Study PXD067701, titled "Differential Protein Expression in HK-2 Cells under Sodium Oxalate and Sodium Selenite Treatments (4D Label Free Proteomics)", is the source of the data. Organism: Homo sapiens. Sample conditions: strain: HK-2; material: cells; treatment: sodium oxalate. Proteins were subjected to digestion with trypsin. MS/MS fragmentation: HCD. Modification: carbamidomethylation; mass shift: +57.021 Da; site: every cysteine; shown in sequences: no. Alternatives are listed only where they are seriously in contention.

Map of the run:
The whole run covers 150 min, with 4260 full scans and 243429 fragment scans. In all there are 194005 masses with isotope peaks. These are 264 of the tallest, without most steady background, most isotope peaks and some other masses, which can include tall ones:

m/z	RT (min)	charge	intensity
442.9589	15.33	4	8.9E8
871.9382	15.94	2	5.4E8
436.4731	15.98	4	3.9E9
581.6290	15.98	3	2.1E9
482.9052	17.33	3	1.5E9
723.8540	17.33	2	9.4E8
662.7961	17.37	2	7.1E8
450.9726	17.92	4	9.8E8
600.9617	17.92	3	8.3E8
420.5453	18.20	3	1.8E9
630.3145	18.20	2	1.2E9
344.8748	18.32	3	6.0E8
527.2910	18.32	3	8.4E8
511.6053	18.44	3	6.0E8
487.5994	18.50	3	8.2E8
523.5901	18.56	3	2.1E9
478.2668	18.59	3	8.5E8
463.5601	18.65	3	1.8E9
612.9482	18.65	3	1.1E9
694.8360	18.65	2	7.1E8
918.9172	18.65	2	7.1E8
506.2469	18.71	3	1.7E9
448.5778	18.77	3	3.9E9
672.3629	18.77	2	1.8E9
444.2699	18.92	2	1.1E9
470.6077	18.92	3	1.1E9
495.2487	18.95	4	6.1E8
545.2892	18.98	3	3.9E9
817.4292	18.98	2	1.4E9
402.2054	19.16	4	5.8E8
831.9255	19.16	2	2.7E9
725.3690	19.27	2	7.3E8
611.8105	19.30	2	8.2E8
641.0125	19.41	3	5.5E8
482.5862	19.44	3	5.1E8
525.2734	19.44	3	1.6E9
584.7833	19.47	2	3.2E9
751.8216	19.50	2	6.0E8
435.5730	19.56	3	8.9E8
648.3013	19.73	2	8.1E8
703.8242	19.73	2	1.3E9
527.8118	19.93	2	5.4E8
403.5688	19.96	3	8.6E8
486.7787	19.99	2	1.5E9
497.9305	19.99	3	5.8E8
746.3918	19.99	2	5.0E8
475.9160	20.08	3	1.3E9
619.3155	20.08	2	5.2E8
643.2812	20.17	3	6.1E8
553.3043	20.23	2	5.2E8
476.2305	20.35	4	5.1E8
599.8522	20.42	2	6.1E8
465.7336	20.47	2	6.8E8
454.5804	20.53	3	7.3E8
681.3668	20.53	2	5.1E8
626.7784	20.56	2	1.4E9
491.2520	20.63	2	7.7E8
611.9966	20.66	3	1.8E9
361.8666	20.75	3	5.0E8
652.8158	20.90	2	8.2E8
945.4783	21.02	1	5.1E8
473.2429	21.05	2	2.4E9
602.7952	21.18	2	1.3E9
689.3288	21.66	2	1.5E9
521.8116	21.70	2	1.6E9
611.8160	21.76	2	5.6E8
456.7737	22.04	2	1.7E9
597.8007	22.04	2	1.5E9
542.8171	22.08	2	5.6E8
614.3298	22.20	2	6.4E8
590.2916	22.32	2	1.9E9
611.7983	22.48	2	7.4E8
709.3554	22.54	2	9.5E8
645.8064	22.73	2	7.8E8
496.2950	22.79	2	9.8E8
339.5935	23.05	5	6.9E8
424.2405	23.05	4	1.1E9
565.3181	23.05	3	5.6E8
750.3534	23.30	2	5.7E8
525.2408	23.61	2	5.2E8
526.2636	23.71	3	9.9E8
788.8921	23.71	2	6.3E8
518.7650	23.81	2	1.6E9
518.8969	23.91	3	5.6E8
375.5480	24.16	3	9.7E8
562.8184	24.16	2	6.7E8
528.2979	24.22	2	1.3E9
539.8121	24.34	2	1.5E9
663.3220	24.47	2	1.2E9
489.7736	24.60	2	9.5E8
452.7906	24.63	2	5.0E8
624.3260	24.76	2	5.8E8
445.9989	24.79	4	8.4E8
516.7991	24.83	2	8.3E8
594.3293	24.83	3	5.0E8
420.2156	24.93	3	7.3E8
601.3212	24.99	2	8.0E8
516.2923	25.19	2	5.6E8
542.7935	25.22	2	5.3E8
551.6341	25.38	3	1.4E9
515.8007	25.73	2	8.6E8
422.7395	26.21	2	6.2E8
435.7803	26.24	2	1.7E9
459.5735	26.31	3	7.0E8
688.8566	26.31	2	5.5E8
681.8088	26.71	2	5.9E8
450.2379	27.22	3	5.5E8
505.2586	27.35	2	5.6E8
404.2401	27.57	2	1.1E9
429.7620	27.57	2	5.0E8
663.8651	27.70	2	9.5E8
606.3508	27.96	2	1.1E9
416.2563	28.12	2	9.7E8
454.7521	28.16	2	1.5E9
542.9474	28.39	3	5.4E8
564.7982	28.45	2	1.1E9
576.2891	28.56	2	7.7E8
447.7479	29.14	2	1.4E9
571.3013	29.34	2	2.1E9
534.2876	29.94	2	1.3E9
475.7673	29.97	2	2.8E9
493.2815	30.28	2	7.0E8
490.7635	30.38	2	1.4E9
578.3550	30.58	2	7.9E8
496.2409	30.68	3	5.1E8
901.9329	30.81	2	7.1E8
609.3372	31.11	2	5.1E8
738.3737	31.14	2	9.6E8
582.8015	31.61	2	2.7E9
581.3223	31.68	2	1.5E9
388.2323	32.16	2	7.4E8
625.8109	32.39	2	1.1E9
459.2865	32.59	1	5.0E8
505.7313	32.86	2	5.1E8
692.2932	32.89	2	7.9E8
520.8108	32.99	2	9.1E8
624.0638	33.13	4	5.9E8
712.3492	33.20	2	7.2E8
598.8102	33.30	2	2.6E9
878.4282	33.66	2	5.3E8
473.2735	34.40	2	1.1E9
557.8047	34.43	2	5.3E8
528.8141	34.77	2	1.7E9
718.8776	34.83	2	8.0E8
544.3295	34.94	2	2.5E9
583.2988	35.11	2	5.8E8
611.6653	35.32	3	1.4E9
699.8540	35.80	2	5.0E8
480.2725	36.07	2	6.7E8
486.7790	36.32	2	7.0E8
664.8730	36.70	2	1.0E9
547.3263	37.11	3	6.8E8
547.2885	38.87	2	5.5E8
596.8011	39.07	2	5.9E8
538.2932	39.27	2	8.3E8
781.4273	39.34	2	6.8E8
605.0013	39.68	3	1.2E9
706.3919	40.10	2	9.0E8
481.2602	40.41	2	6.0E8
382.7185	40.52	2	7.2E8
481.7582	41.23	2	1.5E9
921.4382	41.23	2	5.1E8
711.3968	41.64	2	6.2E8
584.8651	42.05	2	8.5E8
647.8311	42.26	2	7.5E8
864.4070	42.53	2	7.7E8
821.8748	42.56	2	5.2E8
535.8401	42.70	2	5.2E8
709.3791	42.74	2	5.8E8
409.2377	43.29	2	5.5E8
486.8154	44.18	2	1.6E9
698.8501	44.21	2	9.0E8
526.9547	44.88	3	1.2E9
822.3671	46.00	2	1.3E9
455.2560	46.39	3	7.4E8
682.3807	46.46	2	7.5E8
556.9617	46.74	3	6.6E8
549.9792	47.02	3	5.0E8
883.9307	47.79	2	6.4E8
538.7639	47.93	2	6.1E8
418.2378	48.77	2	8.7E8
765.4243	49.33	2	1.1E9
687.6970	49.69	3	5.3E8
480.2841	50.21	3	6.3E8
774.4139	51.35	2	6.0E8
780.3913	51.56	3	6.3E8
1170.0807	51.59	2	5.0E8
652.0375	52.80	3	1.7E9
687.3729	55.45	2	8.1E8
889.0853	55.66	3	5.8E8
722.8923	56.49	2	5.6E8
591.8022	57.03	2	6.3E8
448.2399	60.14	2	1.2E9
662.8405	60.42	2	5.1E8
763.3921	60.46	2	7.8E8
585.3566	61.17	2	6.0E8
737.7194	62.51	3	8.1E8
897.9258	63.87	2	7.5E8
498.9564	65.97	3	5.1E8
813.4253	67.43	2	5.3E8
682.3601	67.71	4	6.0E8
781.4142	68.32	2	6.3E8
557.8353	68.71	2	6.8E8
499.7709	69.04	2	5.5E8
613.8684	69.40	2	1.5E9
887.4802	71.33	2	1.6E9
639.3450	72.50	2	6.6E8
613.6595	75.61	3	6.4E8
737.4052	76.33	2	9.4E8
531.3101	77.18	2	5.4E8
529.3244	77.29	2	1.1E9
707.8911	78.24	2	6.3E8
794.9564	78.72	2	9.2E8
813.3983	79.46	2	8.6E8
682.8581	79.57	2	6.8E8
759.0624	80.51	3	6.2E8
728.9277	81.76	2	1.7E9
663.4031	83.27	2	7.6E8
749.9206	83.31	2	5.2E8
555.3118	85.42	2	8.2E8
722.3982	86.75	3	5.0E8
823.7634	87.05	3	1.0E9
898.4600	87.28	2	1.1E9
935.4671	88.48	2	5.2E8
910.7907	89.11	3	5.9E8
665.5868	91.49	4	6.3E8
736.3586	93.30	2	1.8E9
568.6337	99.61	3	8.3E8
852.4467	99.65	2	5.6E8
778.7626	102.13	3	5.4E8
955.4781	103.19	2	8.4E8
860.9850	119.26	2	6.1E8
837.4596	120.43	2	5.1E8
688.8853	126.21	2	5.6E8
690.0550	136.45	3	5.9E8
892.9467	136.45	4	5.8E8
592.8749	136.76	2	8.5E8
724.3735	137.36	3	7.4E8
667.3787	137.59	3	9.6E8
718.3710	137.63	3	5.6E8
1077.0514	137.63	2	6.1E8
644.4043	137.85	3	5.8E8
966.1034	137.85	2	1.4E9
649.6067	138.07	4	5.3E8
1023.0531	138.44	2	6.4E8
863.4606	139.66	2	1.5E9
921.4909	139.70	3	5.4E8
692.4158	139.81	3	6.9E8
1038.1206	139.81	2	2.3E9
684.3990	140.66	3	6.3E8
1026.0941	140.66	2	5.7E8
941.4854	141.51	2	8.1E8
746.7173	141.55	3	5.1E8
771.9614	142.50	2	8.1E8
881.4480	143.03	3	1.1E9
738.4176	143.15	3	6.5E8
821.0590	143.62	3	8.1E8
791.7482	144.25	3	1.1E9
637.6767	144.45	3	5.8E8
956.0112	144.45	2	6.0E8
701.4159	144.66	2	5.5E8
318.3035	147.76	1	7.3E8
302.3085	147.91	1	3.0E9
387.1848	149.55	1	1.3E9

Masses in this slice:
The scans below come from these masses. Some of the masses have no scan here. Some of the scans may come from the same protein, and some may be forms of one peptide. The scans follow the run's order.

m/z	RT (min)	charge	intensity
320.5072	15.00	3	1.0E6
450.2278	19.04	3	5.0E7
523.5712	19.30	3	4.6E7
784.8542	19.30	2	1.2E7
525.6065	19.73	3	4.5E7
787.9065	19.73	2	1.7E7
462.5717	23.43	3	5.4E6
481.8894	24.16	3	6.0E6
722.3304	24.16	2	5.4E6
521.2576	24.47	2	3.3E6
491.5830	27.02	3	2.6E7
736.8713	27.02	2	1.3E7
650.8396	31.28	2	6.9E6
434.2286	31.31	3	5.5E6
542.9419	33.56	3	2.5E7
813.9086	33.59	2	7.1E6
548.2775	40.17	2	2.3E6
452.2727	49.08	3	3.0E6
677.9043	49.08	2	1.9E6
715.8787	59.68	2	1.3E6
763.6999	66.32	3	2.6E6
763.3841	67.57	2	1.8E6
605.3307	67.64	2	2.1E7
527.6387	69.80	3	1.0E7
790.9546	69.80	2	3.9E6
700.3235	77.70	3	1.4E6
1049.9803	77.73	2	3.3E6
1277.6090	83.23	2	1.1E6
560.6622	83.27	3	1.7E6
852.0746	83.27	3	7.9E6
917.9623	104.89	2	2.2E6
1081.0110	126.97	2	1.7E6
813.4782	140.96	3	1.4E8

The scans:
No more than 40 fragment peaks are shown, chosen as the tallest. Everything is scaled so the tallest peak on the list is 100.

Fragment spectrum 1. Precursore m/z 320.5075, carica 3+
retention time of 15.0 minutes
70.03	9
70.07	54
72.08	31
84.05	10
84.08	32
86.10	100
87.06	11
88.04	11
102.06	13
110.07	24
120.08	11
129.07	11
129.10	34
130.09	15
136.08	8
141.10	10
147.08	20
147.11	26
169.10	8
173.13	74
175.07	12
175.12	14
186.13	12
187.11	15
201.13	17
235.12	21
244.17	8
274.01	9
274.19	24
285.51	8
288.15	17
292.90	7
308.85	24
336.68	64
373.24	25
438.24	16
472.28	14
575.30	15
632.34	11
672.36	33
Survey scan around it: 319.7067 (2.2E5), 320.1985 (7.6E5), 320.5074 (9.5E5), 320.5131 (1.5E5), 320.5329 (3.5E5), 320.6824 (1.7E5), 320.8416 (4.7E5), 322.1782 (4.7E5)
Candidate: SSLPHYQK
Assignment confidence: 0.99
Other candidates: nothing close
Assigned peaks:
147.11 → y1
438.24 → y3
575.30 → y4
288.15 → y4(2+)
672.36 → y5
336.68 → y5(2+)
175.07 → b2
129.10 → y1-H2O
130.09 → y1-NH3
147.08 → a2
173.13 → int SL-CO
201.13 → int SL
235.12 → int PH
70.07 → imm(P)
84.05 → imm(Q-NH3)
84.08 → imm(K-NH3)
86.10 → imm(L/I)
110.07 → imm(H)
136.08 → imm(Y)

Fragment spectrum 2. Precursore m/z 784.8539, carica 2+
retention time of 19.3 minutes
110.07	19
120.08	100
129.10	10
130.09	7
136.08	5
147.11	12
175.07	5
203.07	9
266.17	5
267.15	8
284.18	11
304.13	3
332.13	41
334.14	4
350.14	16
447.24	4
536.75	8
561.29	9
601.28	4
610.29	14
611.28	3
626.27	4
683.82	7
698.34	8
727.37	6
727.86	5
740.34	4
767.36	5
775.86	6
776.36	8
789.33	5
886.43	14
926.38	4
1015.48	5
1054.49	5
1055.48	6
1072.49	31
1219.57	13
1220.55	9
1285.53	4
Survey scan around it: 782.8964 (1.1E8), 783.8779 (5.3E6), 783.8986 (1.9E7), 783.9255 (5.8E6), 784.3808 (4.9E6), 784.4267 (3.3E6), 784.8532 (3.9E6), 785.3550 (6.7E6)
Candidate: DSFFGETSHNYHK
Assignment confidence: 0.99
Other candidates: nothing close
Assigned peaks:
147.11 → y1
284.18 → y2
447.24 → y3
561.29 → y4
698.34 → y5
886.43 → y7
1015.48 → y8
1072.49 → y9
536.75 → y9(2+)
1219.57 → y10
610.29 → y10(2+)
683.82 → y11(2+)
203.07 → b2
350.14 → b3
1285.53 → b11
129.10 → y1-H2O
130.09 → y1-NH3
1054.49 → y9-H2O
601.28 → y10-H2O(2+)
332.13 → b3-H2O
175.07 → a2
334.14 → int FGE
110.07 → imm(H)
120.08 → imm(F)
136.08 → imm(Y)

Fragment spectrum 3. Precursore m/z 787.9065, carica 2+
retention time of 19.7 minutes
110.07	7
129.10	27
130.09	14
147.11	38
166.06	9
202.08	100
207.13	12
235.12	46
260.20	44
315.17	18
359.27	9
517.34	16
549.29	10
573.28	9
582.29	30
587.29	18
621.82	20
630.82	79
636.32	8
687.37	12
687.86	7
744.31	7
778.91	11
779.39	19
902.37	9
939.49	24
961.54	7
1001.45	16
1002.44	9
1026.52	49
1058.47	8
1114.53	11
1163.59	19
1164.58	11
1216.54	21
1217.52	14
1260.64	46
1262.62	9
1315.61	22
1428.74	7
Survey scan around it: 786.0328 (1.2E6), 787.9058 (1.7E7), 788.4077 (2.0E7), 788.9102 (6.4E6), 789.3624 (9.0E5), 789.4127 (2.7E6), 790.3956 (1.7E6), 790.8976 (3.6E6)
Candidate: SNLPHSGYSDSAVLK
Assignment confidence: 0.99
Other candidates: nothing close
Assigned peaks:
147.11 → y1
260.20 → y2
359.27 → y3
517.34 → y5
939.49 → y9
1026.52 → y10
1163.59 → y11
582.29 → y11(2+)
1260.64 → y12
630.82 → y12(2+)
687.37 → y13(2+)
202.08 → b2
315.17 → b3
549.29 → b5
636.32 → b6
1058.47 → b10
1216.54 → b12
1315.61 → b13
129.10 → y1-H2O
130.09 → y1-NH3
621.82 → y12-H2O(2+)
778.91 → p-H2O(2+)
779.39 → p-NH3(2+)
207.13 → int PH-CO
235.12 → int PH
110.07 → imm(H)

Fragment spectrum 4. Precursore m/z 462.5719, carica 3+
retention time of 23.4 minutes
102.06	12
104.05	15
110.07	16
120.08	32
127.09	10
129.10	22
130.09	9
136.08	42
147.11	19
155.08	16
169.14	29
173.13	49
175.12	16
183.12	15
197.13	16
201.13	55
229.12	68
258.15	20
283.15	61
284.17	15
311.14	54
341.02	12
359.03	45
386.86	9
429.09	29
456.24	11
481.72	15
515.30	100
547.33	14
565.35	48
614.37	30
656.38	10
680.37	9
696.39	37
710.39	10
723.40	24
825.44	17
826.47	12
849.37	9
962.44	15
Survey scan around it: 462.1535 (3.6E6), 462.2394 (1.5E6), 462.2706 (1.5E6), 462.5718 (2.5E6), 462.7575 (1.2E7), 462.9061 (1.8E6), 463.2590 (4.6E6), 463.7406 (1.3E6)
Candidate: none found

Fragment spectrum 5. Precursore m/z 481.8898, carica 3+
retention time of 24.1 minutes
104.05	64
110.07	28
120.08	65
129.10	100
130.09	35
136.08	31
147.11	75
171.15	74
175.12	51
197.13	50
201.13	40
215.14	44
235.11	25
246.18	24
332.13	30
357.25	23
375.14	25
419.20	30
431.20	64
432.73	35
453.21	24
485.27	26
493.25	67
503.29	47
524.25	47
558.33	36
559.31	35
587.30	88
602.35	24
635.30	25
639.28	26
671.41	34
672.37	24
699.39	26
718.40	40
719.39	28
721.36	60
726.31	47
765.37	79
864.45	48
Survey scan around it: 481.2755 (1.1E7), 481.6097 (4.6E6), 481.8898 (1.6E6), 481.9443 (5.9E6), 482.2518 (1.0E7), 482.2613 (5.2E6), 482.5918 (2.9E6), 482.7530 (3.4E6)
Candidate: DRFPAMSDAYDR
Assignment confidence: 0.99
Other candidates: nothing close
Assigned peaks:
175.12 → y1
453.21 → y3
524.25 → y4
639.28 → y5
726.31 → y6
419.20 → b3
587.30 → b5
104.05 → imm(M)
120.08 → imm(F)
136.08 → imm(Y)

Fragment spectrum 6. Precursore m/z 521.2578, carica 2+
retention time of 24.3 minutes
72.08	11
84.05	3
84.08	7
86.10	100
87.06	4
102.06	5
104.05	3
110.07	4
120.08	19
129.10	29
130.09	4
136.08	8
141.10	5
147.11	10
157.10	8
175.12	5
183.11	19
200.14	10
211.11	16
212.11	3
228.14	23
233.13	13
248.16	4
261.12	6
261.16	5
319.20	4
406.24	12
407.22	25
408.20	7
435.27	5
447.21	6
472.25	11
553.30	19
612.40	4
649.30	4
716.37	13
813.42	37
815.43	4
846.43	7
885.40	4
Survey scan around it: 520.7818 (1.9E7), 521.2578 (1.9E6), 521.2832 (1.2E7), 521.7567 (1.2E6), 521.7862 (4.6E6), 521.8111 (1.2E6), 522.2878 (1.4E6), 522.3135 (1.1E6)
Candidate: no peptide assigned

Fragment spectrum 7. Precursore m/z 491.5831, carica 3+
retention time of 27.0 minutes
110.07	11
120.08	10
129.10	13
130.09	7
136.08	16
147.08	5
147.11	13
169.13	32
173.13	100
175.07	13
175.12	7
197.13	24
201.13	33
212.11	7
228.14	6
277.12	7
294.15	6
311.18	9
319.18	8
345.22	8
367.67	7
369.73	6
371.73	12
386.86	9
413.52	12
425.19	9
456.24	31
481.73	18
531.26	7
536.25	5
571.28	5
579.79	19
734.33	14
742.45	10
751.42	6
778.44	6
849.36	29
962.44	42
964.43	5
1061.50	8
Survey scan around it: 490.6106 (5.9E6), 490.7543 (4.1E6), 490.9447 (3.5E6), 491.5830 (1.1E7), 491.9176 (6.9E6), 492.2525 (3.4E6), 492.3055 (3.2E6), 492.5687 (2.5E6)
Candidate: SLNPVLDYDHGSR
Assignment confidence: 0.99
Other candidates: nothing close
Assigned peaks:
175.12 → y1
319.18 → y3
456.24 → y4
734.33 → y6
367.67 → y6(2+)
849.36 → y7
425.19 → y7(2+)
962.44 → y8
481.73 → y8(2+)
1061.50 → y9
531.26 → y9(2+)
579.79 → y10(2+)
386.86 → y10(3+)
201.13 → b2
571.28 → y10-NH3(2+)
173.13 → a2
169.13 → int PV-CO
197.13 → int PV
212.11 → int NP
228.14 → int LN
311.18 → int NPV
110.07 → imm(H)
136.08 → imm(Y)

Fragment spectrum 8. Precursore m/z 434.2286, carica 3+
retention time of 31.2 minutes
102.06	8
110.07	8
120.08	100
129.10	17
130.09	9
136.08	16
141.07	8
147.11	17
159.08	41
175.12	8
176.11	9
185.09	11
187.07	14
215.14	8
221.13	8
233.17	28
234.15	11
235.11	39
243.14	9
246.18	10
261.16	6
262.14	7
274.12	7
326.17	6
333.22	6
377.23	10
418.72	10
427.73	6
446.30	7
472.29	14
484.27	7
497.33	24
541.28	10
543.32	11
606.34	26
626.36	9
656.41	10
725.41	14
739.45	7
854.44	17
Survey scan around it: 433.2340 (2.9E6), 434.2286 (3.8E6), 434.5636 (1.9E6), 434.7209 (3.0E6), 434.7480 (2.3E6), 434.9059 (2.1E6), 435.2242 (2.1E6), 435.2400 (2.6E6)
Candidate: DAFIEALHQEK
Assignment confidence: 0.99
Other candidates: nothing close
Assigned peaks:
147.11 → y1
541.28 → y4
725.41 → y6
854.44 → y7
427.73 → y7(2+)
484.27 → y8(2+)
187.07 → b2
129.10 → y1-H2O
130.09 → y1-NH3
262.14 → y4-H2O(2+)
418.72 → y7-H2O(2+)
159.08 → a2
215.14 → int IE-CO
233.17 → int FI-CO
243.14 → int IE
261.16 → int FI
102.06 → imm(E)
110.07 → imm(H)
120.08 → imm(F)

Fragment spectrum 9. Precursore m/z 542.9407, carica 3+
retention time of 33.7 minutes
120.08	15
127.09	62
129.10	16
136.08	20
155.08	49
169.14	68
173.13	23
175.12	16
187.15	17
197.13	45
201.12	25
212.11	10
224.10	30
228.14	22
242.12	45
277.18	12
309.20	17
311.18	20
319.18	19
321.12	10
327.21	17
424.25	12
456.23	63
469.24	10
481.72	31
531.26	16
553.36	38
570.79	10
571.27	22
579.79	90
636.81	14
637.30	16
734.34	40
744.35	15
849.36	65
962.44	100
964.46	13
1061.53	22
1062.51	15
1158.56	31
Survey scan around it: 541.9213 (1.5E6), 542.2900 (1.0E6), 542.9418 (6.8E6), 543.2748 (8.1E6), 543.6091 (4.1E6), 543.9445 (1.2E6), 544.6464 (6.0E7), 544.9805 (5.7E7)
Relative to scan 7, this peptide measures about 154.07 Da heavier. Shared peaks include that scan's y3, y4, y6, y7, y8, y8(2+), y9(2+) and y10(2+).
Candidate: GPSLNPVLDYDHGSR
Assignment confidence: 0.99
Other candidates: nothing close
Assigned peaks:
175.12 → y1
319.18 → y3
456.23 → y4
571.27 → y5
734.34 → y6
849.36 → y7
962.44 → y8
481.72 → y8(2+)
531.26 → y9(2+)
1158.56 → y10
579.79 → y10(2+)
636.81 → y11(2+)
155.08 → b2
242.12 → b3
469.24 → b5
570.79 → y10-H2O(2+)
224.10 → b3-H2O
127.09 → a2
169.14 → int PV-CO
173.13 → int SL-CO
197.13 → int PV
201.12 → int SL
212.11 → int NP
228.14 → int LN
136.08 → imm(Y)
637.30 → y11(2+)+i

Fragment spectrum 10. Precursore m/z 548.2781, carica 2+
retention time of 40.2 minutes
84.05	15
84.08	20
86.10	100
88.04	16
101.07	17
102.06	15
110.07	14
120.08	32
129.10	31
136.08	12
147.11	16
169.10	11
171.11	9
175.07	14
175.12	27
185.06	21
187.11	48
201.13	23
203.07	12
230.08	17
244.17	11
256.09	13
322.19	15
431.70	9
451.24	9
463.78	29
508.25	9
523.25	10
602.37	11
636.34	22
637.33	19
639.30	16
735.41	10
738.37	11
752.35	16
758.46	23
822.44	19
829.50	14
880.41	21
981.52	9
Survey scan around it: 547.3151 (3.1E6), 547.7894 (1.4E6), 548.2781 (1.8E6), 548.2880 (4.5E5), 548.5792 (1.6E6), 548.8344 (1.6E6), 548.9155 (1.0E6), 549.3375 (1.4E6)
Candidate: DSASVLDNFK
Assignment confidence: 0.99
Other candidates: nothing close
Assigned peaks:
147.11 → y1
523.25 → y4
636.34 → y5
735.41 → y6
822.44 → y7
203.07 → b2
129.10 → y1-H2O
185.06 → b2-H2O
256.09 → b3-H2O
88.04 → a1
175.07 → a2
84.08 → imm(K-NH3)
86.10 → imm(L/I)
120.08 → imm(F)

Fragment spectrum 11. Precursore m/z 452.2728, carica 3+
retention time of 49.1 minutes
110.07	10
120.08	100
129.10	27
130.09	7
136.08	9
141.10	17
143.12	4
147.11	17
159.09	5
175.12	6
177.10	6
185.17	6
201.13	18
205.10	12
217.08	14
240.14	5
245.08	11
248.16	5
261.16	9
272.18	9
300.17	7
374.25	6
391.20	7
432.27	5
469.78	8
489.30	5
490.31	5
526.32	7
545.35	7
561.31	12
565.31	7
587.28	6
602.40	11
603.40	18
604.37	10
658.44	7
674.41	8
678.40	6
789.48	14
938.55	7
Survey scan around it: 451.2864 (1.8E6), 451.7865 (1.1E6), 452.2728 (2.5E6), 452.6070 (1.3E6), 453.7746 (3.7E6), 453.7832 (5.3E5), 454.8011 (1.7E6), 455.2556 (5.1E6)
Candidate: FGVISNHLILNK
Assignment confidence: 0.99
Other candidates: nothing close
Assigned peaks:
147.11 → y1
261.16 → y2
374.25 → y3
938.55 → y8
469.78 → y8(2+)
526.32 → y9(2+)
604.37 → y11(2+)
205.10 → b2
129.10 → y1-H2O
130.09 → y1-NH3
177.10 → a2
201.13 → int IS
110.07 → imm(H)
120.08 → imm(F)

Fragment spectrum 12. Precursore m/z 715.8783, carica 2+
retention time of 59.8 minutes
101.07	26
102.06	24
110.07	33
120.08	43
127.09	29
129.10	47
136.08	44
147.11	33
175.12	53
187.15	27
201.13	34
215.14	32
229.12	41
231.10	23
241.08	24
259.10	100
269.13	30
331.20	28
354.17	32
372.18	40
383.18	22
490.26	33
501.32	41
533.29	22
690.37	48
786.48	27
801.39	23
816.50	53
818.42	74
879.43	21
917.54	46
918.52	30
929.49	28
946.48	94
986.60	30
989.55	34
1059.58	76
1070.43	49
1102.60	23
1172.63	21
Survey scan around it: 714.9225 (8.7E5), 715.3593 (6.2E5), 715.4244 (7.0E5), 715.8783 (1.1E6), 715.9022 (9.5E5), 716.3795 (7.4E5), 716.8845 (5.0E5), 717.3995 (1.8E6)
Candidate: EEILQQSLWER
Assignment confidence: 0.99
Other candidates: nothing close
Assigned peaks:
175.12 → y1
490.26 → y3
690.37 → y5
818.42 → y6
946.48 → y7
1059.58 → y8
259.10 → b2
372.18 → b3
801.39 → y6-NH3
241.08 → b2-H2O
354.17 → b3-H2O
102.06 → a1
231.10 → a2
201.13 → int SL
101.07 → imm(Q)

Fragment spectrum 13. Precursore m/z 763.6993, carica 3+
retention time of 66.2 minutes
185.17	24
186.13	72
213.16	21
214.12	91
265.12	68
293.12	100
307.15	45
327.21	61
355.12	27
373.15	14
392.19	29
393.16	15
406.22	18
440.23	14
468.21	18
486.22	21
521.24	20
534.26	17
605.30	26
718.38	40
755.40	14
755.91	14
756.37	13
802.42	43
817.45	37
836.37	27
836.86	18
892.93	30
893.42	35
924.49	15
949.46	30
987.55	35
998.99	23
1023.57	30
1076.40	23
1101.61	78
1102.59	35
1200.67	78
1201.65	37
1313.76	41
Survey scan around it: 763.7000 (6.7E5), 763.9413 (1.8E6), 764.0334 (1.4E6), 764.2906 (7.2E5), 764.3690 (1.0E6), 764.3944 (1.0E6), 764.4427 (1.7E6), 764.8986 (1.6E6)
Candidate: YEVLLCVQDHDDPAIDVCK
Assignment confidence: 0.90
Other candidates: nothing close
Assigned peaks:
307.15 → y2
406.22 → y3
521.24 → y4
802.42 → y7
756.37 → y13(2+)
836.37 → y14(2+)
949.46 → y16(2+)
998.99 → y17(2+)
293.12 → b2
392.19 → b3
265.12 → a2
Probable co-eluting peptide: NVIVNGLVLASDGQK (2+, m/z 763.94): b2 214.12, b3 327.21, y5 534.26, y6 605.30, y7 718.38, y8 817.45, y10 987.55, y11 1101.61, y12 1200.67, y13 1313.76

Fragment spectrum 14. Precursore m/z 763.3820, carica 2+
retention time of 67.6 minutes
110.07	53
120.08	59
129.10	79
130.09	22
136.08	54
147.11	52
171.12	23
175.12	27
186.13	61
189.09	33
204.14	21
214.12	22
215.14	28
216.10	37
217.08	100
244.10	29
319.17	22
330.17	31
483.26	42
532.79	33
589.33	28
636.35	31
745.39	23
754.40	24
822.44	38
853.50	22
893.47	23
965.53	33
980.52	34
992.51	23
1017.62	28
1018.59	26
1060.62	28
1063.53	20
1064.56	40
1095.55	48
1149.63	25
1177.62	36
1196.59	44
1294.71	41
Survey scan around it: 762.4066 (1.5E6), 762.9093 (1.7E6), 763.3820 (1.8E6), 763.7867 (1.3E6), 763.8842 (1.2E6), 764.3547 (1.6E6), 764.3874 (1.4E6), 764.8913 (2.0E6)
Relative to scan 10, the neutral mass is about 430.21 Da heavier. Recurring here: scan 10's y1, y5 and y7.
Candidate: SELTDSASVLDNFK
Assignment confidence: 0.99
Other candidates: nothing close
Assigned peaks:
147.11 → y1
636.35 → y5
822.44 → y7
893.47 → y8
980.52 → y9
1095.55 → y10
1196.59 → y11
217.08 → b2
330.17 → b3
129.10 → y1-H2O
130.09 → y1-NH3
189.09 → a2
120.08 → imm(F)

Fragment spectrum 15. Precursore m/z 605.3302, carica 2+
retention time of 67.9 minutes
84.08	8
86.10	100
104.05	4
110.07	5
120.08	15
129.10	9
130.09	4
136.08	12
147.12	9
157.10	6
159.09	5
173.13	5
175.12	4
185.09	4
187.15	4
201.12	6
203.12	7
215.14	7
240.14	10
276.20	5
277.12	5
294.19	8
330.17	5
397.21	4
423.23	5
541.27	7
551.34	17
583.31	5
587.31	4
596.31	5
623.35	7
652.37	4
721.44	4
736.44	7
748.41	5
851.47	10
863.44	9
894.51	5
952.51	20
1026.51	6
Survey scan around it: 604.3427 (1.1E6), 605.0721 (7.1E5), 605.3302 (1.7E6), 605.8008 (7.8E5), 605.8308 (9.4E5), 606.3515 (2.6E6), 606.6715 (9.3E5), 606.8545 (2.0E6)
Candidate: KELSETLDFK
Assignment confidence: 0.99
Other candidates: nothing close
Assigned peaks:
147.12 → y1
294.19 → y2
623.35 → y5
952.51 → y8
587.31 → b5
129.10 → y1-H2O
130.09 → y1-NH3
240.14 → b2-H2O
187.15 → int TL-CO
215.14 → int TL
330.17 → int ELS
84.08 → imm(K-NH3)
86.10 → imm(L/I)
120.08 → imm(F)

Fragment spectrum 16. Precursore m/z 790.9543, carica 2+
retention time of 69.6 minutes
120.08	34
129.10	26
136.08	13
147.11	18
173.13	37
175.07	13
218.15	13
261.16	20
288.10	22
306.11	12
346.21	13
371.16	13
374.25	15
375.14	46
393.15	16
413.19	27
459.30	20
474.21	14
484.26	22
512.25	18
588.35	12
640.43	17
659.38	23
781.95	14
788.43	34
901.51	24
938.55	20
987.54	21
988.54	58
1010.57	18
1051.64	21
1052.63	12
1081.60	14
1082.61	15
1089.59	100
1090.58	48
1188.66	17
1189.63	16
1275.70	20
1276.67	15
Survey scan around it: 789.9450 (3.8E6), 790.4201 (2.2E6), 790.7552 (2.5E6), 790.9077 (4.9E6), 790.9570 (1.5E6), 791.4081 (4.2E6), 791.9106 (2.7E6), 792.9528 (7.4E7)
Compared with scan 11, this peptide measures about 226.10 Da heavier. The peaks in common include that scan's y1, y2, y3 and y8.
Candidate: EPFGVISNHLILNK
Assignment confidence: 0.90
Other candidates: nothing close
Assigned peaks:
147.11 → y1
261.16 → y2
374.25 → y3
938.55 → y8
1051.64 → y9
129.10 → y1-H2O
413.19 → b4-H2O
781.95 → p-H2O(2+)
120.08 → imm(F)

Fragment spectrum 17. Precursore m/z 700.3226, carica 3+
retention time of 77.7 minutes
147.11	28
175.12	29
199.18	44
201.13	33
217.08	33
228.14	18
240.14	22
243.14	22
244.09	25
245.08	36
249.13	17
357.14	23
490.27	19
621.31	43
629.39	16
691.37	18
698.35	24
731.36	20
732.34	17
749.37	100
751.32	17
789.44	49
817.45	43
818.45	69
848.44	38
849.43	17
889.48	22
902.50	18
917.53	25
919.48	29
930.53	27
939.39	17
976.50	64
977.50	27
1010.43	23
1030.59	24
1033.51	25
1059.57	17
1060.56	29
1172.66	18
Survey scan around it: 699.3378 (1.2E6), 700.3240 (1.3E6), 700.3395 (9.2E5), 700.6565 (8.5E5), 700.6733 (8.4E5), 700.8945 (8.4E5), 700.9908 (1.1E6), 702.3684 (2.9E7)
Candidate: DEYDDLSDLNAVQMESVR
Assignment confidence: 0.90
Other candidates: nothing close
Assigned peaks:
175.12 → y1
490.27 → y4
621.31 → y5
749.37 → y6
848.44 → y7
919.48 → y8
1033.51 → y9
245.08 → b2
731.36 → y6-H2O
732.34 → y6-NH3
217.08 → a2

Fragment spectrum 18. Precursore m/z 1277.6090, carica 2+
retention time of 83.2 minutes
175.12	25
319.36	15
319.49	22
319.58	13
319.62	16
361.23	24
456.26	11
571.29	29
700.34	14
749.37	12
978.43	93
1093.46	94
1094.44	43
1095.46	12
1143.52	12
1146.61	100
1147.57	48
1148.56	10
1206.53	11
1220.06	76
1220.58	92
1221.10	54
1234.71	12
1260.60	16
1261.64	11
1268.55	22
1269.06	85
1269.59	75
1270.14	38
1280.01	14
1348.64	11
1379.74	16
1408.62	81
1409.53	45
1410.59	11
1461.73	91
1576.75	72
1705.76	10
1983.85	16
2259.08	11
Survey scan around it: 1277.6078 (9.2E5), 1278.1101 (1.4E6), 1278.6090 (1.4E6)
Against scan 17, this peptide measures about 455.26 Da heavier. Shared peaks include that scan's y1 and y6. Moved by the same mass: that scan's b2 to 700.34 (b6 here).
Candidate: DALRDEYDDLSDLNAVQMESVR
Assignment confidence: 0.99
Other candidates: nothing close
Assigned peaks:
175.12 → y1
361.23 → y3
749.37 → y6
1146.61 → y10
1261.64 → y11
1348.64 → y12
1461.73 → y13
1576.75 → y14
1220.06 → y21(2+)
456.26 → b4
571.29 → b5
700.34 → b6
978.43 → b8
1093.46 → b9
1206.53 → b10
1408.62 → b12
1269.06 → p-NH3(2+)

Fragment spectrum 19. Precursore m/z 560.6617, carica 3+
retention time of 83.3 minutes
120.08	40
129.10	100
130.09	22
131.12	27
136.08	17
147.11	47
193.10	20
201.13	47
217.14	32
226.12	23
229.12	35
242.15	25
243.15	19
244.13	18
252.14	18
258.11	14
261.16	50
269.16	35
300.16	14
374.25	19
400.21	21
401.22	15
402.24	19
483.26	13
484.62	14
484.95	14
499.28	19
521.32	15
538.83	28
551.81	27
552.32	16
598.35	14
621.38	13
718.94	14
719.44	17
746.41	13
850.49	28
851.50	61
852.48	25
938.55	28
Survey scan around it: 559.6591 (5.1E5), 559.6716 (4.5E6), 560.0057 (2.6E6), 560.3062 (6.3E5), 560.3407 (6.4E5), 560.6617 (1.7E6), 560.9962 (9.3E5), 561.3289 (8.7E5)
Relative to scan 16, the neutral mass is about 99.07 Da heavier. Recurring here: scan 16's y1, y2, y3 and y8.
Candidate: VEPFGVISNHLILNK
Assignment confidence: 0.90
Other candidates: nothing close
Assigned peaks:
147.11 → y1
261.16 → y2
374.25 → y3
938.55 → y8
484.62 → y13(3+)
229.12 → b2
129.10 → y1-H2O
130.09 → y1-NH3
244.13 → y2-NH3
201.13 → a2
120.08 → imm(F)

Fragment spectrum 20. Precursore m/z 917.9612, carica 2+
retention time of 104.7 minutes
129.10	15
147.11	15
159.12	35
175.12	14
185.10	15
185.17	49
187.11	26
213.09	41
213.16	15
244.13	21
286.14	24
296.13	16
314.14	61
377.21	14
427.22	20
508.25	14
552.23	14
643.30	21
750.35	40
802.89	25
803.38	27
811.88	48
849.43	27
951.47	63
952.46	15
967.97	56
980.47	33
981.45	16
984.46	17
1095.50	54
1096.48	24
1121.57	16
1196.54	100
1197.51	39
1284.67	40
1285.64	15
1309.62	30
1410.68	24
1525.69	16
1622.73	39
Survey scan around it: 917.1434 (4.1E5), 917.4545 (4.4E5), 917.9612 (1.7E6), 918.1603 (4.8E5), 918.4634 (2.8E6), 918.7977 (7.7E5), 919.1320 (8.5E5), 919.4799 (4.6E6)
Candidate: VIPDTLTDMVNQMTEK
Assignment confidence: 0.99
Other candidates: nothing close
Assigned peaks:
147.11 → y1
377.21 → y3
508.25 → y4
750.35 → y6
849.43 → y7
980.47 → y8
1095.50 → y9
1196.54 → y10
1309.62 → y11
1410.68 → y12
1525.69 → y13
1622.73 → y14
811.88 → y14(2+)
213.16 → b2
129.10 → y1-H2O
802.89 → y14-H2O(2+)
803.38 → y14-NH3(2+)
185.17 → a2
296.13 → int PDT-H2O
314.14 → int PDT
427.22 → int IPDT
643.30 → int PDTLTD

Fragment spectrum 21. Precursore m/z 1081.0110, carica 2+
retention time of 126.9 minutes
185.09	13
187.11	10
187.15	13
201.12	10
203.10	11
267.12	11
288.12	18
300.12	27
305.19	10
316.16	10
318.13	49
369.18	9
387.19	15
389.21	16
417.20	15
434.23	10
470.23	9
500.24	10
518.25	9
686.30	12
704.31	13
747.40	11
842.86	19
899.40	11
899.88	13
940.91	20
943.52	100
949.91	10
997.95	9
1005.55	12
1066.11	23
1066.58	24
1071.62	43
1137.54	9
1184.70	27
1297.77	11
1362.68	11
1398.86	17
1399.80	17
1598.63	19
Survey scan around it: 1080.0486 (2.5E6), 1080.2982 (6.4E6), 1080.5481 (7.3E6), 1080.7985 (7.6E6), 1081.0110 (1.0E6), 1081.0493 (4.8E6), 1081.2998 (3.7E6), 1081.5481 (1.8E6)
Candidate: YMEFDLNNEGEIDLMSLK
Assignment confidence: 0.60
Other candidates: another sequence or form (0.40)
Assigned peaks:
1362.68 → y12
267.12 → a2

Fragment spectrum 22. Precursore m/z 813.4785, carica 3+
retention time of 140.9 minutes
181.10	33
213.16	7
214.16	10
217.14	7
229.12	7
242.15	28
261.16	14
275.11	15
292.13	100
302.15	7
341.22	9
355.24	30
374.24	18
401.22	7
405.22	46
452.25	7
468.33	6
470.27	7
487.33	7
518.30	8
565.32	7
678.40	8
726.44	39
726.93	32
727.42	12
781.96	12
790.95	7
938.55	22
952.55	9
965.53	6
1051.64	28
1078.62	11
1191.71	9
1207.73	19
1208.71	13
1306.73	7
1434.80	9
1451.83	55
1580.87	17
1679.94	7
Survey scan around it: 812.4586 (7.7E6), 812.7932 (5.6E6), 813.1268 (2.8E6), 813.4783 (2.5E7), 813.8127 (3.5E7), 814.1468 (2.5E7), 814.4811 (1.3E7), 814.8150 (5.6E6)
Against scan 19, the neutral mass is about 758.45 Da heavier. Recurring here: that scan's y2, y3 and y8.
Candidate: YQLLQLVEPFGVISNHLILNK
Assignment confidence: 0.99
Other candidates: nothing close
Assigned peaks:
261.16 → y2
374.24 → y3
487.33 → y4
938.55 → y8
1051.64 → y9
1207.73 → y11
726.44 → y13(2+)
790.95 → y14(2+)
292.13 → b2
405.22 → b3
518.30 → b4
781.96 → y14-H2O(2+)
952.55 → y17-NH3(2+)
275.11 → b2-NH3
213.16 → int LV
214.16 → int QL-CO
229.12 → int VE
242.15 → int QL
302.15 → int PFG
341.22 → int QLV
355.24 → int QLL
401.22 → int PFGV
468.33 → int LLQL
470.27 → int QLVE

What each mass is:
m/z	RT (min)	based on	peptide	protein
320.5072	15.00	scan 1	SSLPHYQK	MATR3
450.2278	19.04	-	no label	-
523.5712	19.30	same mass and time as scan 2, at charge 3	DSFFGETSHNYHK	MATR3
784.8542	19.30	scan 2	DSFFGETSHNYHK	MATR3
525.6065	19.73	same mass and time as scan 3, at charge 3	SNLPHSGYSDSAVLK	MATR3
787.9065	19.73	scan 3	SNLPHSGYSDSAVLK	MATR3
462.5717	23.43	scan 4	no label	-
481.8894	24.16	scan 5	DRFPAMSDAYDR	PNP
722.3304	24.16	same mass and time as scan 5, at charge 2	DRFPAMSDAYDR	PNP
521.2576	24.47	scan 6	no label	-
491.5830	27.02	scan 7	SLNPVLDYDHGSR	MATR3
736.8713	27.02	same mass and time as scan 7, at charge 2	SLNPVLDYDHGSR	MATR3
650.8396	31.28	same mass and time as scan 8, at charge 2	DAFIEALHQEK	OPA1
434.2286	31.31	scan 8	DAFIEALHQEK	OPA1
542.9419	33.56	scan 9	GPSLNPVLDYDHGSR	MATR3
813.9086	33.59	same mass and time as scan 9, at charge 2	GPSLNPVLDYDHGSR	MATR3
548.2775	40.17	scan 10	DSASVLDNFK	STRN
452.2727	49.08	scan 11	FGVISNHLILNK	MATR3
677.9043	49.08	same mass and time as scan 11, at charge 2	FGVISNHLILNK	MATR3
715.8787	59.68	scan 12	EEILQQSLWER	OPA1
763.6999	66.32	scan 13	YEVLLCVQDHDDPAIDVCK	UGCG
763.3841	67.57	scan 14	SELTDSASVLDNFK	STRN
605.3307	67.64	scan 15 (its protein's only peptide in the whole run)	KELSETLDFK	KCNV1 (rests on one peptide)
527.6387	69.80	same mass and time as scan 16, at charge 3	EPFGVISNHLILNK	MATR3
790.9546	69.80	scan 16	EPFGVISNHLILNK	MATR3
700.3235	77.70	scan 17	DEYDDLSDLNAVQMESVR	PGRMC2
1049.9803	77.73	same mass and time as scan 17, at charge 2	DEYDDLSDLNAVQMESVR	PGRMC2
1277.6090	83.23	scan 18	DALRDEYDDLSDLNAVQMESVR	PGRMC2
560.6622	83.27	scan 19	VEPFGVISNHLILNK	MATR3
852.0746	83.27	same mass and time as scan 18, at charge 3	DALRDEYDDLSDLNAVQMESVR	PGRMC2
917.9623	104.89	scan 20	VIPDTLTDMVNQMTEK	UGCG
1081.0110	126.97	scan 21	YMEFDLNNEGEIDLMSLK (uncertain)	AIF1L, if the peptide is right
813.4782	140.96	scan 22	YQLLQLVEPFGVISNHLILNK	MATR3

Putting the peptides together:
- Scans 1, 2, 3, 7, 9, 11, 16, 19 and 22: 9 peptides of Matrin-3 (MATR3, P43243). These scans cover residues 193-207, 233-245, 413-433, 501-515 and 822-829 of its 847 residues.
- Scans 8 and 12: 2 peptides of Dynamin-like GTPase OPA1, mitochondrial (OPA1, O60313). These scans cover residues 617-627 and 950-960 of its 960 residues.
- Scans 10 and 14: 2 peptides of Striatin (STRN, O43815). These scans cover residues 222-235 of its 780 residues.
- Scans 13 and 20: 2 peptides of Ceramide glucosyltransferase (UGCG, Q16739). These scans cover residues 81-99 and 149-164 of its 394 residues.
- Scans 17 and 18: 2 peptides of Membrane-associated progesterone receptor component 2 (PGRMC2, O15173). These scans cover residues 163-184 of its 223 residues.